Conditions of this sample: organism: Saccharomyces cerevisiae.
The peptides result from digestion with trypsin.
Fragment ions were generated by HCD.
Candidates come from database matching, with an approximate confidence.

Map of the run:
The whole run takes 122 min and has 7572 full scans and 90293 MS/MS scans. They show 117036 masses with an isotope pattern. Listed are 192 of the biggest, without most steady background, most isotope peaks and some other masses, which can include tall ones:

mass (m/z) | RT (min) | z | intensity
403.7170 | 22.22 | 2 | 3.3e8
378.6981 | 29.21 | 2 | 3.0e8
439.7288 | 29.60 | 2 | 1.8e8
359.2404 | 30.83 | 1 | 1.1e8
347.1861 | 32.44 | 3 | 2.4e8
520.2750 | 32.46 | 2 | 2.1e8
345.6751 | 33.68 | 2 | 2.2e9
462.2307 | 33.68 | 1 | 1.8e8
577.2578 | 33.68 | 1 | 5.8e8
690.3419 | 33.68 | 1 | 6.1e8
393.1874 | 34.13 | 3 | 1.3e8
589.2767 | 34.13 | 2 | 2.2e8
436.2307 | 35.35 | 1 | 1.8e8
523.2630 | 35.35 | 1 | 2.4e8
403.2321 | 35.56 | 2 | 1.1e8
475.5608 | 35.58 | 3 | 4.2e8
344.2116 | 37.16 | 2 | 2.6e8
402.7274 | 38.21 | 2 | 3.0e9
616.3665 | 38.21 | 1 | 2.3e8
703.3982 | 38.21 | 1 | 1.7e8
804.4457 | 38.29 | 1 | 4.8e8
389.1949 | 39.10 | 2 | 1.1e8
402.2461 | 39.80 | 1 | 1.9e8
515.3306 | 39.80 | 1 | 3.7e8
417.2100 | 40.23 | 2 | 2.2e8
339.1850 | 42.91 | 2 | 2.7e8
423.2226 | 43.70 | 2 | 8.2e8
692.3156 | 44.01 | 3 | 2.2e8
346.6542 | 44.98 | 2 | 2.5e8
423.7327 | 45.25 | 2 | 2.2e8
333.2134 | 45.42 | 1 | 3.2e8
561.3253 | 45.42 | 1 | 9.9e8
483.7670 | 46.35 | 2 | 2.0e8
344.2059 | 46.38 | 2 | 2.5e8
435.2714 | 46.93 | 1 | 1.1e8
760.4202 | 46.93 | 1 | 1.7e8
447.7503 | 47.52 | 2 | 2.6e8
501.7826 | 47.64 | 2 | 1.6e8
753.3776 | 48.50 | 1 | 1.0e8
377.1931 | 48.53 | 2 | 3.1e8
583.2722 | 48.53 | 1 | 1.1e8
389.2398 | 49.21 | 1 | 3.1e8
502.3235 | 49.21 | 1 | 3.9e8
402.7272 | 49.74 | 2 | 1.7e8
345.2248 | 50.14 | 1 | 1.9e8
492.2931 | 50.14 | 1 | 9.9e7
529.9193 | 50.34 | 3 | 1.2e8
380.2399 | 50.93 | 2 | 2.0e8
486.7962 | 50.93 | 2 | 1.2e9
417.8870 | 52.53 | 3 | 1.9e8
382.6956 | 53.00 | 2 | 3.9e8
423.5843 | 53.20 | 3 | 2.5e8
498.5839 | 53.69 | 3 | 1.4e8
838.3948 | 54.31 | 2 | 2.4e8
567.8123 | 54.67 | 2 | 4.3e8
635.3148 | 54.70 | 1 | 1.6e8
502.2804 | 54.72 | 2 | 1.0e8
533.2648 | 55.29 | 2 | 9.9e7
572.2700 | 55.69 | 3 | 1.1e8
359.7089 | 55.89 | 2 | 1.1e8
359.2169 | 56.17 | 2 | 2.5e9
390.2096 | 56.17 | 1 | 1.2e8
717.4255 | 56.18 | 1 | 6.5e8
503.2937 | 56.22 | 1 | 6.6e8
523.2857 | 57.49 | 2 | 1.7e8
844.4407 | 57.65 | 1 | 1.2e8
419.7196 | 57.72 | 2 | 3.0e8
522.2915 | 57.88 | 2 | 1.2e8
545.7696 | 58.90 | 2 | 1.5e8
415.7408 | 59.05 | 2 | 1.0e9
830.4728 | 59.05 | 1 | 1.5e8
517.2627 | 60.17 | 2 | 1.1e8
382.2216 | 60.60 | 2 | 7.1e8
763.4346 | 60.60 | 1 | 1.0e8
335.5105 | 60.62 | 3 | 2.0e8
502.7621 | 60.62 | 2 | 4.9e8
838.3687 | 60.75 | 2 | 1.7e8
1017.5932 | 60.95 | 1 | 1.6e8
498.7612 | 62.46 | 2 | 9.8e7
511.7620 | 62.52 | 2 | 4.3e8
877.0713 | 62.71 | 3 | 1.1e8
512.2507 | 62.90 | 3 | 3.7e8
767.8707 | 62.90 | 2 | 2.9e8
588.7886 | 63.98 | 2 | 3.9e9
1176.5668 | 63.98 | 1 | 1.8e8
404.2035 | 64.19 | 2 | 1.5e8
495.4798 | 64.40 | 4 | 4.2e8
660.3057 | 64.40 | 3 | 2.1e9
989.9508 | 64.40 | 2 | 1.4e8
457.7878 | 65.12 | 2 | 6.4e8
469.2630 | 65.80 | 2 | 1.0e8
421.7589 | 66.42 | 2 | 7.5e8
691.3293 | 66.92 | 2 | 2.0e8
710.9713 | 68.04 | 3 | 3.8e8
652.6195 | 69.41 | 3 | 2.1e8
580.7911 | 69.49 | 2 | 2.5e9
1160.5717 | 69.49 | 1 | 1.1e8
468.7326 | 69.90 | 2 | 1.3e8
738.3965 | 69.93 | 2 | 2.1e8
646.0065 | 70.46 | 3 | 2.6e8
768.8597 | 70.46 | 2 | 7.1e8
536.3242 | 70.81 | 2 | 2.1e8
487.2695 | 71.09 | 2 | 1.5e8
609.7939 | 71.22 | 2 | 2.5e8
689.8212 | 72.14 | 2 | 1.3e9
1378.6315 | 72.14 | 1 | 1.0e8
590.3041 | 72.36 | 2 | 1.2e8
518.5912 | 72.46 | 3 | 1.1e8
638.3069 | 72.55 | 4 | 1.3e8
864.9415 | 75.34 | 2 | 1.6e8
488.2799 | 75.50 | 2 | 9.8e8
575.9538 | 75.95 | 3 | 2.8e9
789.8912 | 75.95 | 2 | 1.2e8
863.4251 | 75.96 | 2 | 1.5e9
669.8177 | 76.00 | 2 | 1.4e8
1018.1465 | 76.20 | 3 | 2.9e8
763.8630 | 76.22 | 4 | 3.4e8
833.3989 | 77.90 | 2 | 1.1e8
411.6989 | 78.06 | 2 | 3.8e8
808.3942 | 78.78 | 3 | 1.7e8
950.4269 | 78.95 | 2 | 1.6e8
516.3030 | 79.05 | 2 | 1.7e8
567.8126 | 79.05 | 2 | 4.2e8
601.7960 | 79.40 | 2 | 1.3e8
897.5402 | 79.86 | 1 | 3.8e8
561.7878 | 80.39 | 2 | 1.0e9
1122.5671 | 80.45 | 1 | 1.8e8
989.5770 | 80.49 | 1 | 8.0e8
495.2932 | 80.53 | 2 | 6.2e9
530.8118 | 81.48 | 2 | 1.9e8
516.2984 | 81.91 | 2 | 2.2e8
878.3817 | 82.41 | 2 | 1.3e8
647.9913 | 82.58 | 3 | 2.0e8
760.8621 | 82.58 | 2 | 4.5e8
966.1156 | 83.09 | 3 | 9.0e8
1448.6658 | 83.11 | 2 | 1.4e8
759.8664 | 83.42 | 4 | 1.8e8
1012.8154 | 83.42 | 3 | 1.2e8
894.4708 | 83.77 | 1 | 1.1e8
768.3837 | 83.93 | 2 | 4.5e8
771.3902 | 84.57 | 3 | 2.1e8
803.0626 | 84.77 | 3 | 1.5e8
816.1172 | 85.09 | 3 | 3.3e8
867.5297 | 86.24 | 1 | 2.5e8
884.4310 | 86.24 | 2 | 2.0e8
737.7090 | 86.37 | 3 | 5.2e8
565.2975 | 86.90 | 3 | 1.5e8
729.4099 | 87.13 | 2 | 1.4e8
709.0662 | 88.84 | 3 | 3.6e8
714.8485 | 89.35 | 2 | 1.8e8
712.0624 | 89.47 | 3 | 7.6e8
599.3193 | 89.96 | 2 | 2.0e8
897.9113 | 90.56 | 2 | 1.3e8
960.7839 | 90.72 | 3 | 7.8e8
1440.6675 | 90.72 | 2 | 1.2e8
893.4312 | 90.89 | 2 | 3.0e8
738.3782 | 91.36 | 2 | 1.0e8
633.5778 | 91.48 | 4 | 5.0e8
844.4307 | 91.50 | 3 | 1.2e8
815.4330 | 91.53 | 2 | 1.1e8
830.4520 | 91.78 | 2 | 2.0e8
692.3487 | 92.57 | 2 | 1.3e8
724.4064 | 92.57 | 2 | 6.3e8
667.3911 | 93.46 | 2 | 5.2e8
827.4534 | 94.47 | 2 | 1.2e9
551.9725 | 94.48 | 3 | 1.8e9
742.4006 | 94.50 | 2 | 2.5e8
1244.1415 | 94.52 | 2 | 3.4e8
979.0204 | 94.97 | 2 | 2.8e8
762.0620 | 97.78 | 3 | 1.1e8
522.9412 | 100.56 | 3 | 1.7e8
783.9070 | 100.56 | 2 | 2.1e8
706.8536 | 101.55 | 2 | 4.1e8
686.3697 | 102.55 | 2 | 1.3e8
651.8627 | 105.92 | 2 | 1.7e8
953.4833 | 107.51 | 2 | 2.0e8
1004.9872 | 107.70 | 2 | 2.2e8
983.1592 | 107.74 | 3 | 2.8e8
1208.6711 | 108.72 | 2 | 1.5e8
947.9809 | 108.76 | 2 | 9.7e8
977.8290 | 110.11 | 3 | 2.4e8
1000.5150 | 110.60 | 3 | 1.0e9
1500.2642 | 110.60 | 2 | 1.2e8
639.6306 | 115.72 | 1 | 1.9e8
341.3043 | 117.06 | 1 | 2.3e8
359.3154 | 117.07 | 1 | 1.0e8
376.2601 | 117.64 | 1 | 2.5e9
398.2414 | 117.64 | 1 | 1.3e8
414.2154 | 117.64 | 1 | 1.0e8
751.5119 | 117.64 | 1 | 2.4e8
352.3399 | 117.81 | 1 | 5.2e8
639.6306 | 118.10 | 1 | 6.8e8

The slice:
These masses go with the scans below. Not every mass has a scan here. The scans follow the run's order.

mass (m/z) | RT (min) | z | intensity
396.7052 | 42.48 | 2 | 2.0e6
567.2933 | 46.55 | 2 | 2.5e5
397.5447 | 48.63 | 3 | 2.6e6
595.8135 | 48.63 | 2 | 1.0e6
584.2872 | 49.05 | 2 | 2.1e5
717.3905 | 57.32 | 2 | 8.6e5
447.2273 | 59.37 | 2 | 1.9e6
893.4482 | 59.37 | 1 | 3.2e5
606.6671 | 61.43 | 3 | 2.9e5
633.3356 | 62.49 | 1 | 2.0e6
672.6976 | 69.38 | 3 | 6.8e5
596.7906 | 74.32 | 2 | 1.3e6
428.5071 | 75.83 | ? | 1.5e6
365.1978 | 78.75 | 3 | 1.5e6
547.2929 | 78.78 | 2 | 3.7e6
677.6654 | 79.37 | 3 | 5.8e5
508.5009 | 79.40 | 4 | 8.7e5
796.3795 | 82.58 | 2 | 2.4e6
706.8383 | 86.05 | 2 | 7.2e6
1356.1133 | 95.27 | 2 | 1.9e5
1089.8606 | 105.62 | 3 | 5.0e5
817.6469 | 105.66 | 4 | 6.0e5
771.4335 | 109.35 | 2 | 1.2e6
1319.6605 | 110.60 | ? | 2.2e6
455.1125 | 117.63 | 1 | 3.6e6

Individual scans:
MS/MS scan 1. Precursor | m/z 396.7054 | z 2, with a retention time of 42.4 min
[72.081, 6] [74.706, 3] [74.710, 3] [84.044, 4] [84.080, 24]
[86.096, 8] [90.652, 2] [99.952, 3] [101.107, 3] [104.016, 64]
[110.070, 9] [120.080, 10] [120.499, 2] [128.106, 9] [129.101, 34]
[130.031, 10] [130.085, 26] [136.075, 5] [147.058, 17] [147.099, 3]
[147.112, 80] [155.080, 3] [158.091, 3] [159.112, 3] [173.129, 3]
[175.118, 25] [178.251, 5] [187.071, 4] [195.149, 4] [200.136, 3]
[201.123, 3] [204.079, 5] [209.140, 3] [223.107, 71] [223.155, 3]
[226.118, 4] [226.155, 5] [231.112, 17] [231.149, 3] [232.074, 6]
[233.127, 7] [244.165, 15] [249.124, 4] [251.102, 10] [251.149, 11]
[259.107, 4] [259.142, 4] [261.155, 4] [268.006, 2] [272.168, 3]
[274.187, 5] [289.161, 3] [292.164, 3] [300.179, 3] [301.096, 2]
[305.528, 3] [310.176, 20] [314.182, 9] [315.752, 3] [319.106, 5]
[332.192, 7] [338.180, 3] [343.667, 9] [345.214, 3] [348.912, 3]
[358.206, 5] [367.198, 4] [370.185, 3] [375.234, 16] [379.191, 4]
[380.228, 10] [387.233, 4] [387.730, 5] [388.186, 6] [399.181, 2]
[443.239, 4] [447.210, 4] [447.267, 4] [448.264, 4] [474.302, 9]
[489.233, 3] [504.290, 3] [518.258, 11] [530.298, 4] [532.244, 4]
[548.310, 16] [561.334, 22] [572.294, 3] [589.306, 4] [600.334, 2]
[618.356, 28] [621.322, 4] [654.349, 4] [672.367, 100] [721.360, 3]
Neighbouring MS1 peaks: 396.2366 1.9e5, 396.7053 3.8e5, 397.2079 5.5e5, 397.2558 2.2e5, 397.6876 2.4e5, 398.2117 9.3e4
Explained peaks: y_1 +R = 175.118, y_2 +V = 274.187, y_3 +T = 375.234, y_4 +V = 474.302, y_5 +S = 561.334, y_6 +G = 618.356, b_2 +C[+71.0371]G = 232.074, b_3 +S = 319.106, y_1-NH3 = 158.091, y_3-NH3 = 358.206, y_5-H2O++ = 272.168, b_3-H2O = 301.096, a_1 = 147.058, a_2 = 204.079, p-NH3++ = 388.186, immonium V = 72.081
First choice: C[+71.0371]GSVTVR (highly likely, 90%)

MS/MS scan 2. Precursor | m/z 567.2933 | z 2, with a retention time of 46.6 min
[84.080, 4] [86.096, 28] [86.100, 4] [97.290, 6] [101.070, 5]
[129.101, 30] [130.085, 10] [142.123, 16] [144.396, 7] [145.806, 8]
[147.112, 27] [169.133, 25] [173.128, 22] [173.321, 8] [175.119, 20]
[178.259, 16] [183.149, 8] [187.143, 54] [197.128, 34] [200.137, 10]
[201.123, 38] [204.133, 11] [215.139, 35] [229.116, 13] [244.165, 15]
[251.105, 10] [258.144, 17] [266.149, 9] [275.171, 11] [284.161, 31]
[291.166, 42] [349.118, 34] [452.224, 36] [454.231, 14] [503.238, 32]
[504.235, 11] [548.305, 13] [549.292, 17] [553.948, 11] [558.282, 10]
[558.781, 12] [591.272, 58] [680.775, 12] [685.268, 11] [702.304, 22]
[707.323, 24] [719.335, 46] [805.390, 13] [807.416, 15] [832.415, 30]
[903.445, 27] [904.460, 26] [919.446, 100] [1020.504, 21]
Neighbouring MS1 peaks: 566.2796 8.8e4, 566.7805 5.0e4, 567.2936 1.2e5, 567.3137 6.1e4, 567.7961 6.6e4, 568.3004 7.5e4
Explained peaks: y_1 +K = 147.112, y_2 +Q = 275.171, y_4 +ND = 504.235, y_5 +S = 591.272, y_6 +Q = 719.335, y_7 +L = 832.415, y_8 +S = 919.446, b_2 +LT = 215.139, y_1-H2O = 129.101, y_1-NH3 = 130.085, y_2-NH3 = 258.144, y_6-NH3 = 702.304, b_2-H2O = 197.128, b_3-H2O = 284.161, a_2 = 187.143, p-H2O++ = 558.282, p-NH3++ = 558.781, internal-SL-CO = 173.128, internal-SL = 201.123, immonium K-NH3 = 84.080, immonium L/I = 86.096, immonium Q = 101.070
First choice: LTSLQSNDQK (almost certain, 99%)

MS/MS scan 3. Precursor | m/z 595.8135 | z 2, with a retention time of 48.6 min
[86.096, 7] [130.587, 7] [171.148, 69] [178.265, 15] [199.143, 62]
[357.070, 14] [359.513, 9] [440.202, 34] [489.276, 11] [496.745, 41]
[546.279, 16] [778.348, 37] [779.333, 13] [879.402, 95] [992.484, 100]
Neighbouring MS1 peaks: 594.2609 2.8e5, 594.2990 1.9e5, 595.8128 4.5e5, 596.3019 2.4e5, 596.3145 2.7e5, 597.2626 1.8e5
Explained peaks: y_4 = 489.276, y_6 +C[+71.0371]D = 778.348, y_7 +T = 879.402, y_7++ = 440.202, y_8 +I = 992.484, y_8++ = 496.745, y_9++ +V = 546.279, b_2 +VV = 199.143, a_2 = 171.148, immonium L/I = 86.096
First choice: VVITC[+71.0371]DEGKR (highly likely, 90%)

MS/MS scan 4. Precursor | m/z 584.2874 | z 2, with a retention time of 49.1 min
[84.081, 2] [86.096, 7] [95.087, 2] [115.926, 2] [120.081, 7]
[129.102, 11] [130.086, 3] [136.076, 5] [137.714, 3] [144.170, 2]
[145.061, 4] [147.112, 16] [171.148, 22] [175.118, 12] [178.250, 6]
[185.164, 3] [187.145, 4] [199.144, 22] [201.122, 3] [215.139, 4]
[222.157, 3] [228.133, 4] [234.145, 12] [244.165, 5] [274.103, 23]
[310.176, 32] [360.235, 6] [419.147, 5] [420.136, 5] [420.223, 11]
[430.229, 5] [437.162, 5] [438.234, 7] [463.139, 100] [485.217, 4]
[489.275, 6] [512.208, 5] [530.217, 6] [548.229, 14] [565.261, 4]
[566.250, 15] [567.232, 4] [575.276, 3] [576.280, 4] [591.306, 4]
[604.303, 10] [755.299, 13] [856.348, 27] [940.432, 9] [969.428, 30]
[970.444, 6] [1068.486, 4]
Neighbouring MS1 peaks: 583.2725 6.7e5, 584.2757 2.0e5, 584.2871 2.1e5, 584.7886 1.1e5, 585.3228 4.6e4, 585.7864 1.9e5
Explained peaks: y_1 +R = 175.118, y_3 +GK = 360.235, y_4 +E = 489.275, y_5 +D = 604.303, y_6 +C[+47.9847] = 755.299, y_7 +T = 856.348, y_8 +I = 969.428, y_8++ = 485.217, y_9 +V = 1068.486, b_2 +VV = 199.144, a_2 = 171.148, p-H2O++ = 575.276, immonium K-NH3 = 84.081, immonium L/I = 86.096
First choice: VVITC[+47.9847]DEGKR (about even, 40%); or another sequence or form (about even, 60%)

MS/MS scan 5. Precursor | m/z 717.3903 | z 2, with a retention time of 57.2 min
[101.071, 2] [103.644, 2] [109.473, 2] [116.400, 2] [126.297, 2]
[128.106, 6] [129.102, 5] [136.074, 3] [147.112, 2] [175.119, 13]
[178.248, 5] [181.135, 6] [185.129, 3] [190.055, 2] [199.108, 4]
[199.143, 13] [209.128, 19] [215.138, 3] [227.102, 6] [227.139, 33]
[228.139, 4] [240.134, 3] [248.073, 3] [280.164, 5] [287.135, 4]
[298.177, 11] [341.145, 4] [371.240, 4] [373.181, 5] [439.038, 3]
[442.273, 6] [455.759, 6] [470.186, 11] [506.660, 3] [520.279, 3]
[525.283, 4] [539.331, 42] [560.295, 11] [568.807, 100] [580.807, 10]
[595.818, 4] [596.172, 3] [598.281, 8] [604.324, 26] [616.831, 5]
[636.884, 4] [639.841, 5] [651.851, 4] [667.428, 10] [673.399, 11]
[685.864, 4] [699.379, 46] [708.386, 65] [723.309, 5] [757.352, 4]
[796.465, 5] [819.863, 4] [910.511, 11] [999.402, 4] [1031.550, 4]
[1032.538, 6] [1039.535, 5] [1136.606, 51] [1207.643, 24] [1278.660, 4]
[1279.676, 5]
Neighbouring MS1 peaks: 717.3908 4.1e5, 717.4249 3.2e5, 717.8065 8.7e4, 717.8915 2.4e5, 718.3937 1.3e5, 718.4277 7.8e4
Explained peaks: none made
First choice: not identified

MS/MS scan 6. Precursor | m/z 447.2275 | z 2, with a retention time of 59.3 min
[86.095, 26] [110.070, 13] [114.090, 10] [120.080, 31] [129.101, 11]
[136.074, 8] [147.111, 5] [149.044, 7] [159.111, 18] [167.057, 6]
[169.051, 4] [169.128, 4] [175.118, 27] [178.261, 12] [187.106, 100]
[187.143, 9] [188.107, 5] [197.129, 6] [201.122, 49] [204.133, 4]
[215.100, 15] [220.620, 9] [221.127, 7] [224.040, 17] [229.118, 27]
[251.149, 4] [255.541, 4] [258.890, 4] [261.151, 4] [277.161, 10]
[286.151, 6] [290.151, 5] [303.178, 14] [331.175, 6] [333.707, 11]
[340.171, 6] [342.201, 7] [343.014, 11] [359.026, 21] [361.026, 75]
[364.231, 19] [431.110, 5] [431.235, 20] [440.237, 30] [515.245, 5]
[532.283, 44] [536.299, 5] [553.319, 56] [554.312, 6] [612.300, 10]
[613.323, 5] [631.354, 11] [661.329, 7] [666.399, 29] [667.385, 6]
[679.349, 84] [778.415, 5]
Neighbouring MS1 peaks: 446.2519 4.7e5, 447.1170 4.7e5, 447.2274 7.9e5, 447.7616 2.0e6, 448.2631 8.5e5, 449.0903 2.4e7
Explained peaks: y_1 +R = 175.118, y_2 +Q = 303.178, y_3 +Q = 431.235, y_4 +T = 532.283, y_5 +F = 679.349, y_6 +V = 778.415, b_2 +DV = 215.100, y_2-NH3 = 286.151, y_5-H2O = 661.329, y_5-H2O++ = 331.175, a_2 = 187.106, immonium F = 120.080, a_2 13C = 188.107
First choice: DVFTQQR (almost certain, 99%)

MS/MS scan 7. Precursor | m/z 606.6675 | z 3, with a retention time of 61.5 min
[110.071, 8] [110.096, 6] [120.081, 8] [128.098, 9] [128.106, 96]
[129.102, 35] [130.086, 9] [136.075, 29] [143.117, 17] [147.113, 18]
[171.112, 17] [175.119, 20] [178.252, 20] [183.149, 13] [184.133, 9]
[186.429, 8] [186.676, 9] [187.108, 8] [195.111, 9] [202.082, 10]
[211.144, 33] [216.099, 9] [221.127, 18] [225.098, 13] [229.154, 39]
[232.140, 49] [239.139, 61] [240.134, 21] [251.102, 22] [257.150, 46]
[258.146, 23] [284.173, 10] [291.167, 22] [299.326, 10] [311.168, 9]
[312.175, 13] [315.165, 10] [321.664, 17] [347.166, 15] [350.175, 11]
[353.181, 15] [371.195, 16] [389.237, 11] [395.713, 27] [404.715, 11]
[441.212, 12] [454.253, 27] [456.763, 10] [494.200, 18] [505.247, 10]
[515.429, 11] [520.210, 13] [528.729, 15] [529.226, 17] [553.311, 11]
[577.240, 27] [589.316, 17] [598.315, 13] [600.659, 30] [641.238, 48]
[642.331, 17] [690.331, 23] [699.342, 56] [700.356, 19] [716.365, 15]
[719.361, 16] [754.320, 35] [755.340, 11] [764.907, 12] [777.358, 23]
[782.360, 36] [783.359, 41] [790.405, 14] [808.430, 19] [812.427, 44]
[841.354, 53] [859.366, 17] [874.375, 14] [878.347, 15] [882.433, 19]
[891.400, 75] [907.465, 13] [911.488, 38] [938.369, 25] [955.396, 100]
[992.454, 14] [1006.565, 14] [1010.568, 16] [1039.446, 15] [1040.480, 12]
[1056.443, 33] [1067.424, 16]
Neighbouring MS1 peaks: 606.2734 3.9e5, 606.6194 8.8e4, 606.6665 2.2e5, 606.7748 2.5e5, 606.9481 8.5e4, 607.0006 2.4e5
Explained peaks: y_1 +K = 147.113, y_3 +SG = 291.167, y_6++ +HVD = 321.664, y_7 +G = 699.342, y_7++ = 350.175, y_8 +I = 812.427, y_9 +V = 911.488, y_10 +V = 1010.568, b_2 +EK = 258.146, b_7 = 808.430, b_7++ = 404.715, b_8++ +V = 454.253, b_9 +V = 1006.565, y_1-H2O = 129.102, y_1-NH3 = 130.086, y_2-NH3 = 187.108, b_2-H2O = 240.134, b_7-H2O++ = 395.713, p-H2O+++ = 600.659, immonium H = 110.071
First choice: EKSHINVVVIGHVDSGK (almost certain, 99%)

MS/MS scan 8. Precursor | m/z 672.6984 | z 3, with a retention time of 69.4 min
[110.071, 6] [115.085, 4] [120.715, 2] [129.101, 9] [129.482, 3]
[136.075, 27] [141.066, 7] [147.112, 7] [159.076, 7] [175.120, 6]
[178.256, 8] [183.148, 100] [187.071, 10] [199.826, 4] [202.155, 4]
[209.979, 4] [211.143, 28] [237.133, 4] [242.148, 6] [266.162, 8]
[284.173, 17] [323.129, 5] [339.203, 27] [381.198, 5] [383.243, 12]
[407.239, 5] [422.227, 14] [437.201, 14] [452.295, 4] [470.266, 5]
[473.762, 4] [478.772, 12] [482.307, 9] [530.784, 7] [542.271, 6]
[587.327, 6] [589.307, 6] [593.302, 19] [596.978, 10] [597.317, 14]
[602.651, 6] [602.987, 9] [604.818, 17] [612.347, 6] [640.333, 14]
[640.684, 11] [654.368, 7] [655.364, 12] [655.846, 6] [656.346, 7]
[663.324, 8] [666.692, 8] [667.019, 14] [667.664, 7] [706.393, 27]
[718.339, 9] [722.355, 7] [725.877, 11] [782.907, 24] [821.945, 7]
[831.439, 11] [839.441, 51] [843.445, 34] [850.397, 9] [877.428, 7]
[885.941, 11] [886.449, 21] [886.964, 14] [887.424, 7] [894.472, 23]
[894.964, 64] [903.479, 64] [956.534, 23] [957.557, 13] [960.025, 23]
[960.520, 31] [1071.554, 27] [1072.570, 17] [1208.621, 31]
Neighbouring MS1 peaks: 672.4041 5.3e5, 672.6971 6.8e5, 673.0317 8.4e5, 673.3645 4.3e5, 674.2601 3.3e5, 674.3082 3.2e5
Explained peaks: y_4 = 437.201, y_5 +R = 593.302, y_6 +L = 706.393, y_7 +H = 843.445, y_7++ = 422.227, y_8 +L = 956.534, y_8++ = 478.772, y_9 +D = 1071.554, y_10 +H = 1208.621, y_10++ = 604.818, y_12++ +NK = 725.877, y_13++ +N = 782.907, y_14++ +L = 839.441, y_15++ +Q = 903.479, y_15+++ = 602.651, y_16++ +I = 960.025, b_2 +PI = 211.143, b_3 +Q = 339.203, b_4 +L = 452.295, b_9++ = 530.784, b_10++ +L = 587.327, b_11++ +H = 655.846, y_15-H2O++ = 894.472, y_15-NH3++ = 894.964, a_2 = 183.148, p-H2O+++ = 666.692, p-NH3+++ = 667.019, internal-GT-H2O = 141.066, internal-GT = 159.076, internal-KH = 266.162, immonium H = 110.071, immonium Y = 136.075, y_15+++ 13C = 602.987, b_11++ 13C = 656.346, y_16++ 13C = 960.520
First choice: PIQLNNKHDLHLRPGTY (almost certain, 99%)

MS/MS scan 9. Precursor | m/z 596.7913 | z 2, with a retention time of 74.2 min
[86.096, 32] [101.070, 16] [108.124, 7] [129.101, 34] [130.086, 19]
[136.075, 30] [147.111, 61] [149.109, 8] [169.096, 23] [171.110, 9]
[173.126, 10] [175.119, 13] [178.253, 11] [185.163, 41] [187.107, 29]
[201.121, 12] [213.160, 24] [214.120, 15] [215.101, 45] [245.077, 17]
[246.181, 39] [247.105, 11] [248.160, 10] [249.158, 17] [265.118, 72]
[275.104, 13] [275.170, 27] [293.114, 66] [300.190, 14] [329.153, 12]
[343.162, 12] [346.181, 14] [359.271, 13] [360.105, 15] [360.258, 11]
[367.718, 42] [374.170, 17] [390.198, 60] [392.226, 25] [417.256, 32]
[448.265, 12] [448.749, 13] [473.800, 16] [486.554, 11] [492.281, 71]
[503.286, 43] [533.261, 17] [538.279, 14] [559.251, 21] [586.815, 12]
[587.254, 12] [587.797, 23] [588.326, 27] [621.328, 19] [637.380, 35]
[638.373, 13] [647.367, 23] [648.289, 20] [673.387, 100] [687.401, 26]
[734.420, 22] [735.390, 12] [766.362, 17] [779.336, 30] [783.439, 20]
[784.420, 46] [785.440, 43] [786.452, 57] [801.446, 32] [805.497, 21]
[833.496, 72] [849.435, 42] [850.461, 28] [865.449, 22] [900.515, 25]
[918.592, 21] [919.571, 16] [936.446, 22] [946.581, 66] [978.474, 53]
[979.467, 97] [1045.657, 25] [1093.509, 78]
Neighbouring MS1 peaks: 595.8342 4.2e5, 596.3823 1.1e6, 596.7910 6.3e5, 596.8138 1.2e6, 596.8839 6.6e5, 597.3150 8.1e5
Explained peaks: y_1 +K = 147.111, y_4 +PTF = 492.281, y_5 +E = 621.328, y_6 +L = 734.420, y_7 +D = 849.435, y_8 +E = 978.474, y_9 +D = 1093.509, b_2 +VD = 215.101, y_1-H2O = 129.101, y_1-NH3 = 130.086, a_2 = 187.107, p-H2O++ = 587.797, internal-DED = 360.105, immonium L/I = 86.096
First choice: VDEDLEPTFK (almost certain, 99%)

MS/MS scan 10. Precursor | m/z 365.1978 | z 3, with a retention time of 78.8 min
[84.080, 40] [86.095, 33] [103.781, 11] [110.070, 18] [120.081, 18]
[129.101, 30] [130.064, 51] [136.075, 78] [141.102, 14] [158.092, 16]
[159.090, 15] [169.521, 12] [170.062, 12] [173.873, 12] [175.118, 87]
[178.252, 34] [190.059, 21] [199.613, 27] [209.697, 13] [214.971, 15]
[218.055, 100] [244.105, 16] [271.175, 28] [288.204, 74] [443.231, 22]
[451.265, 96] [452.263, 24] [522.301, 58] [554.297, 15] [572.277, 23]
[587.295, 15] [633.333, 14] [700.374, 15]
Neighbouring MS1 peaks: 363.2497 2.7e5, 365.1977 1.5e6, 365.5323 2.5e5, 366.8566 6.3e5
Explained peaks: y_1 +R = 175.118, y_2 +L = 288.204, y_3 +Y = 451.265, y_4 +A = 522.301, b_5 = 572.277, y_1-NH3 = 158.092, y_2-NH3 = 271.175, y_5-H2O = 633.333, b_3-H2O++ = 120.081, internal-GW = 244.105, immonium K-NH3 = 84.080, immonium L/I = 86.095, immonium Y = 136.075, immonium W = 159.090
First choice: KAGWEAYLR (almost certain, 99%)

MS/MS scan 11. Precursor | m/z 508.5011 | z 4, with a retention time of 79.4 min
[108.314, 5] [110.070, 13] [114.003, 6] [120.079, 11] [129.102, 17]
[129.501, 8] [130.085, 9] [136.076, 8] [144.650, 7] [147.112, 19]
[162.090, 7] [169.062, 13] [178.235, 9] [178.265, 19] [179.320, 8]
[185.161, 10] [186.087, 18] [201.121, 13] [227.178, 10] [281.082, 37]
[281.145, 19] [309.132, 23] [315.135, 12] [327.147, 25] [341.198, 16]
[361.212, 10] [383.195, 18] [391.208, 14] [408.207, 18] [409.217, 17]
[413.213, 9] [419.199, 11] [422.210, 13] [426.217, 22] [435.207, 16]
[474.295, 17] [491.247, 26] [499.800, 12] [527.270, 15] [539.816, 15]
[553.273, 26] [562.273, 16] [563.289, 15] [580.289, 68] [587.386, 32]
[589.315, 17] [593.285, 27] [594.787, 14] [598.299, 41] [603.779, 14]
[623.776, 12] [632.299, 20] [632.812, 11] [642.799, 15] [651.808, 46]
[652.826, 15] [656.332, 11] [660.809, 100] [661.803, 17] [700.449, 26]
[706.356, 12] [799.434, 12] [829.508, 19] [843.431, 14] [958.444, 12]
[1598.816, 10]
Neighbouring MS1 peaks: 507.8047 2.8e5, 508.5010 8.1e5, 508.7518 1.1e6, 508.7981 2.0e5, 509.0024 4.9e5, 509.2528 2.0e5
Explained peaks: y_1 +K = 147.112, y_3 +GH = 341.198, y_5 +HD = 593.285, y_6 +I = 706.356, y_7 +H = 843.431, y_7++ = 422.210, y_8 +D = 958.444, y_10++ +TF = 603.779, y_11++ +G = 632.299, y_12++ +G = 660.809, b_2 +(+42.01)-FH = 327.147, b_3 +V = 426.217, b_4 +T = 527.270, b_5 +A = 598.299, b_8++ +LGG = 413.213, b_11++ +TFD = 594.787, y_1-H2O = 129.102, y_1-NH3 = 130.085, y_11-NH3++ = 623.776, y_12-H2O++ = 651.808, b_2-H2O = 309.132, b_3-H2O = 408.207, b_5-H2O = 580.289, a_1 = 162.090, internal-HVTA = 409.217, immonium H = 110.070, immonium F = 120.079
First choice: (+42.01)-FHVTALGGTFDHIHDGHK (highly likely, 85%); or another sequence or form (less likely, 15%)

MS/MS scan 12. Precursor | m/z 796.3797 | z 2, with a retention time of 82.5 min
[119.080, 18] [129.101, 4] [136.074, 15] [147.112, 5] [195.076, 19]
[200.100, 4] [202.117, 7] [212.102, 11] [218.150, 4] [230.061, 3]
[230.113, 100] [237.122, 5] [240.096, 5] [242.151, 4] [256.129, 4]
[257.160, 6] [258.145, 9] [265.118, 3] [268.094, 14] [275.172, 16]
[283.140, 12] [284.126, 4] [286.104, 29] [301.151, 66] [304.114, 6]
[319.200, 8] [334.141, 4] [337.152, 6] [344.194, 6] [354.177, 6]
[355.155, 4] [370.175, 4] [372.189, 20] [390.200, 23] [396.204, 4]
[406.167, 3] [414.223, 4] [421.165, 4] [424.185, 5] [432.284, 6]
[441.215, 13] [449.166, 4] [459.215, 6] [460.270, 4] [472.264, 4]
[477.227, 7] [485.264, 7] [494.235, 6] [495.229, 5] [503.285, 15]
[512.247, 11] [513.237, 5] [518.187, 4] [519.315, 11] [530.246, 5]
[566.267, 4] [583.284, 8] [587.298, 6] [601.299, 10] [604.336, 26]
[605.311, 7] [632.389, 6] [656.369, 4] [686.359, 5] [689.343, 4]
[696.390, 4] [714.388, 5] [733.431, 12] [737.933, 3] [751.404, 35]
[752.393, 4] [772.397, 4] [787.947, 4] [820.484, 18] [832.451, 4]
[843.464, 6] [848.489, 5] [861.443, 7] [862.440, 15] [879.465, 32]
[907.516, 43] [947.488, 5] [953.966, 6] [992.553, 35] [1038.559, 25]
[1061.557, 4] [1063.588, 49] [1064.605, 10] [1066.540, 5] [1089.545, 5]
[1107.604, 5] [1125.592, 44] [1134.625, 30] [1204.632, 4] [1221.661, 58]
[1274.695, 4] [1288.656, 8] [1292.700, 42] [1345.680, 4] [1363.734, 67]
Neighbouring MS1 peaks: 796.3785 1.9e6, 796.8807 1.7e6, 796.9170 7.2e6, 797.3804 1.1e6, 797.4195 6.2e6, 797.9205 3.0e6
Explained peaks: y_2 +KA = 218.150, y_3 +T = 319.200, y_4 +L = 432.284, y_5 +S = 519.315, y_6 +L = 632.389, y_8 +ST = 820.484, y_9 +S = 907.516, y_10 +M = 1038.559, y_11 +S = 1125.592, y_12 +Y = 1288.656, b_3 +DST = 304.114, y_13-H2O++ = 686.359, b_3-H2O = 286.104, b_4-H2O = 449.166, immonium Y = 136.074
First choice: DSTYSMSSTLSLTKA (almost certain, 99%)

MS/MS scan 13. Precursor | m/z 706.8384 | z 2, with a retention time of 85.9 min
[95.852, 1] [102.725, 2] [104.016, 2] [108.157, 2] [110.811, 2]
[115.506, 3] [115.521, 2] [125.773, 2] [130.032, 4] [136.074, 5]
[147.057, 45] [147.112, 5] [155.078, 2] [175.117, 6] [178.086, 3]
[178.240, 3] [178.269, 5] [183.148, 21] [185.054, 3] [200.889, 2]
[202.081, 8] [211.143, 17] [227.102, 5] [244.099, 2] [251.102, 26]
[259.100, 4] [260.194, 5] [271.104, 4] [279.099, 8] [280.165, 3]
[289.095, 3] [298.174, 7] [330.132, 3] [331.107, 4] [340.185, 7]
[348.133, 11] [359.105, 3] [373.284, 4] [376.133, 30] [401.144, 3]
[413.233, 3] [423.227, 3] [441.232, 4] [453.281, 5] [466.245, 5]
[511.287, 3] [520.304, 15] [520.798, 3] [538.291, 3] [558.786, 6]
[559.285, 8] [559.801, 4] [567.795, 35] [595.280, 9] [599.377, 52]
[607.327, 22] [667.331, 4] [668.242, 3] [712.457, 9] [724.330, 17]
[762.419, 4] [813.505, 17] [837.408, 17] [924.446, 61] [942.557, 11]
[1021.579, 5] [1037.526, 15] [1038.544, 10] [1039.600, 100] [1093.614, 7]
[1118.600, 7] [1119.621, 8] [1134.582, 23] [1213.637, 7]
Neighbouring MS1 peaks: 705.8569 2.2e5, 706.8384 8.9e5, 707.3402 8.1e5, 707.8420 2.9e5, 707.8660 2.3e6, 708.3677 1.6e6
Explained peaks: y_1 +R = 175.117, y_3 +YQ = 466.245, y_4 +E = 595.280, y_5 +E = 724.330, y_6 +L = 837.408, y_7 +S = 924.446, y_8 +L = 1037.526, y_9 +P = 1134.582, y_9++ = 567.795, b_2 +DY = 279.099, y_9-H2O++ = 558.786, y_9-NH3++ = 559.285, a_2 = 251.102, internal-PLS-H2O = 280.165, internal-PLS = 298.174, immonium Y = 136.074
First choice: DYPLSLEEYQR (almost certain, 99%)

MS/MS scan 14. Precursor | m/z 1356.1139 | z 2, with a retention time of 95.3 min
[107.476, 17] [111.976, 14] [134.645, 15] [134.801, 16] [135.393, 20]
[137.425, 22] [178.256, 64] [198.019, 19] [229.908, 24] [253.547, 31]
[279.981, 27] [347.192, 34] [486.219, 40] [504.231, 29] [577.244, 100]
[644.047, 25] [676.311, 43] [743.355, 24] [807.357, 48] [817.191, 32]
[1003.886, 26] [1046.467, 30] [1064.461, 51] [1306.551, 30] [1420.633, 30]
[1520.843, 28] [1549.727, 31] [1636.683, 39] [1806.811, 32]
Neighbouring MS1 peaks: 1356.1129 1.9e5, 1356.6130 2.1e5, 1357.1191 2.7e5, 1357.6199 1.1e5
Explained peaks: y_3 +AEK = 347.192, y_5 +N(+0.98)D = 577.244, y_6 +V = 676.311, y_7 +M = 807.357, y_9 +EQ = 1064.461, y_12 +NEI = 1420.633, y_14 +SE = 1636.683, y_16 +GL = 1806.811, b_5 = 504.231, y_20-NH3++ = 1046.467, b_5-H2O = 486.219
First choice: DSSITVAGSSGLSENEIEQMVN(+0.98)DAEK (highly likely, 85%); or another sequence or form (less likely, 15%)

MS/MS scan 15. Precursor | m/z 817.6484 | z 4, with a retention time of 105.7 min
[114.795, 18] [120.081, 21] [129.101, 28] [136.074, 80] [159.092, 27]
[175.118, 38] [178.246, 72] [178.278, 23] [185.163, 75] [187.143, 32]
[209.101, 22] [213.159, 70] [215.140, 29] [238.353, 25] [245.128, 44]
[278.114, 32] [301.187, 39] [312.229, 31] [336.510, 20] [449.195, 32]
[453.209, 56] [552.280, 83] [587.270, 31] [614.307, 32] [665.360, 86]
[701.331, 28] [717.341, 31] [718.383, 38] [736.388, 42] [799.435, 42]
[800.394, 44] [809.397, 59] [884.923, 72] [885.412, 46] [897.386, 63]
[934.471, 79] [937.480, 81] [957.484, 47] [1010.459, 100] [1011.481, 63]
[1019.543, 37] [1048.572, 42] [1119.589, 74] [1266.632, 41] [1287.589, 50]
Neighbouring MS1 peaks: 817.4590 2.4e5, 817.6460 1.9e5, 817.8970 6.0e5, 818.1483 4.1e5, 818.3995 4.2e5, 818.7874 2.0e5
Explained peaks: y_1 +R = 175.118, y_3 +YD = 453.209, y_4 +V = 552.280, y_5 +I = 665.360, y_6 +A = 736.388, y_8 +NS = 937.480, y_11 +DTL = 1266.632, y_15++ = 884.923, y_16++ +V = 934.471, b_2 +HA = 209.101, b_8 = 897.386, b_8++ = 449.195, b_9 +I = 1010.459, b_10++ +Y = 587.270, b_11 +N = 1287.589, y_6-H2O = 718.383, internal-IV-CO = 185.163, internal-TL-CO = 187.143, internal-IV = 213.159, internal-TL = 215.140, internal-YN = 278.114, immonium Y = 136.074
First choice: HAPM(+15.99)ISDEIYNIVMENKDTLNSAIVYDR (almost certain, 99%)

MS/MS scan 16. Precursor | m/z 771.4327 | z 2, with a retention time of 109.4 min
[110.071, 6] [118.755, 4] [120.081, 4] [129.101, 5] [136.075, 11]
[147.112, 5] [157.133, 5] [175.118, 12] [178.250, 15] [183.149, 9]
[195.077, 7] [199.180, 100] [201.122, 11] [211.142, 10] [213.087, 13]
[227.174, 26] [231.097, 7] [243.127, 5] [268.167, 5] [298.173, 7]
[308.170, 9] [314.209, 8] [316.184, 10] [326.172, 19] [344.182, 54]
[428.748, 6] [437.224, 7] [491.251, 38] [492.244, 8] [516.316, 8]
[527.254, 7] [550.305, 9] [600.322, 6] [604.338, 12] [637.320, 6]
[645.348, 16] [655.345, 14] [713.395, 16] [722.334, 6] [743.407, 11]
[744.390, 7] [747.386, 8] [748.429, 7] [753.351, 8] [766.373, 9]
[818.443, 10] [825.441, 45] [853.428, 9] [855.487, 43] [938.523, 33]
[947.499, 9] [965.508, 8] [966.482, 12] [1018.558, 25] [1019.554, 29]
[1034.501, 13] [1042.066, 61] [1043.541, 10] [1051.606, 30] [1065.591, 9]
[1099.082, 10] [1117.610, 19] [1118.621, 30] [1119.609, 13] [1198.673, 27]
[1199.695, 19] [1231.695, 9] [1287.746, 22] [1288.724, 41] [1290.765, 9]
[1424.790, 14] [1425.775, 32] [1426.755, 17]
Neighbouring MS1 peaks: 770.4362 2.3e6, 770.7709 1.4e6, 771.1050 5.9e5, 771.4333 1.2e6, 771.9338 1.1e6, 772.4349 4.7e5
Explained peaks: y_1 +K = 147.112, y_5 = 655.345, y_7 +GI = 825.441, y_8 +I = 938.523, y_9 +L = 1051.606, y_10 +F = 1198.673, b_2 +(+42.01)-ST = 231.097, b_3 +L = 344.182, b_4 +F = 491.251, b_5 +L = 604.338, y_1-H2O = 129.101, y_5-H2O = 637.320, b_2-H2O = 213.087, b_3-H2O = 326.172, a_3 = 316.184, internal-GIH = 308.170, immonium H = 110.071, immonium F = 120.081
First choice: (+42.01)-STLFLIGIHEIEK (almost certain, 99%)

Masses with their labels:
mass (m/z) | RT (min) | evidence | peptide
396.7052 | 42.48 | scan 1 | C[+71.0371]GSVTVR
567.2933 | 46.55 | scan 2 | LTSLQSNDQK
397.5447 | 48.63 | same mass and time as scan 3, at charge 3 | VVITC[+71.0371]DEGKR
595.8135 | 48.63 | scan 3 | VVITC[+71.0371]DEGKR
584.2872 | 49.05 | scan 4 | VVITC[+47.9847]DEGKR (only a guess)
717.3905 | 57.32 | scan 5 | unassigned
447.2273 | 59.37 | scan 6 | DVFTQQR
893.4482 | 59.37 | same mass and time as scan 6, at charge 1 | DVFTQQR
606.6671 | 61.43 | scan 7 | EKSHINVVVIGHVDSGK
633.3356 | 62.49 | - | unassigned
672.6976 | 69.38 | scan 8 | PIQLNNKHDLHLRPGTY
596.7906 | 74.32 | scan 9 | VDEDLEPTFK
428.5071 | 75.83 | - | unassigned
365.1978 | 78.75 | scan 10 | KAGWEAYLR
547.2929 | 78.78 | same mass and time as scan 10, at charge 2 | KAGWEAYLR
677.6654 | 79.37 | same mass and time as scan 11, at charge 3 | (+42.01)-FHVTALGGTFDHIHDGHK
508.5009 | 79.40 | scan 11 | (+42.01)-FHVTALGGTFDHIHDGHK
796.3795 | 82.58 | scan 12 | DSTYSMSSTLSLTKA
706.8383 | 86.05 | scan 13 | DYPLSLEEYQR
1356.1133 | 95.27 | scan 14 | DSSITVAGSSGLSENEIEQMVN(+0.98)DAEK
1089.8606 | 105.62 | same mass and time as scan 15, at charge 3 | HAPM(+15.99)ISDEIYNIVMENKDTLNSAIVYDR
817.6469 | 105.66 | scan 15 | HAPM(+15.99)ISDEIYNIVMENKDTLNSAIVYDR
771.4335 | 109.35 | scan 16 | (+42.01)-STLFLIGIHEIEK
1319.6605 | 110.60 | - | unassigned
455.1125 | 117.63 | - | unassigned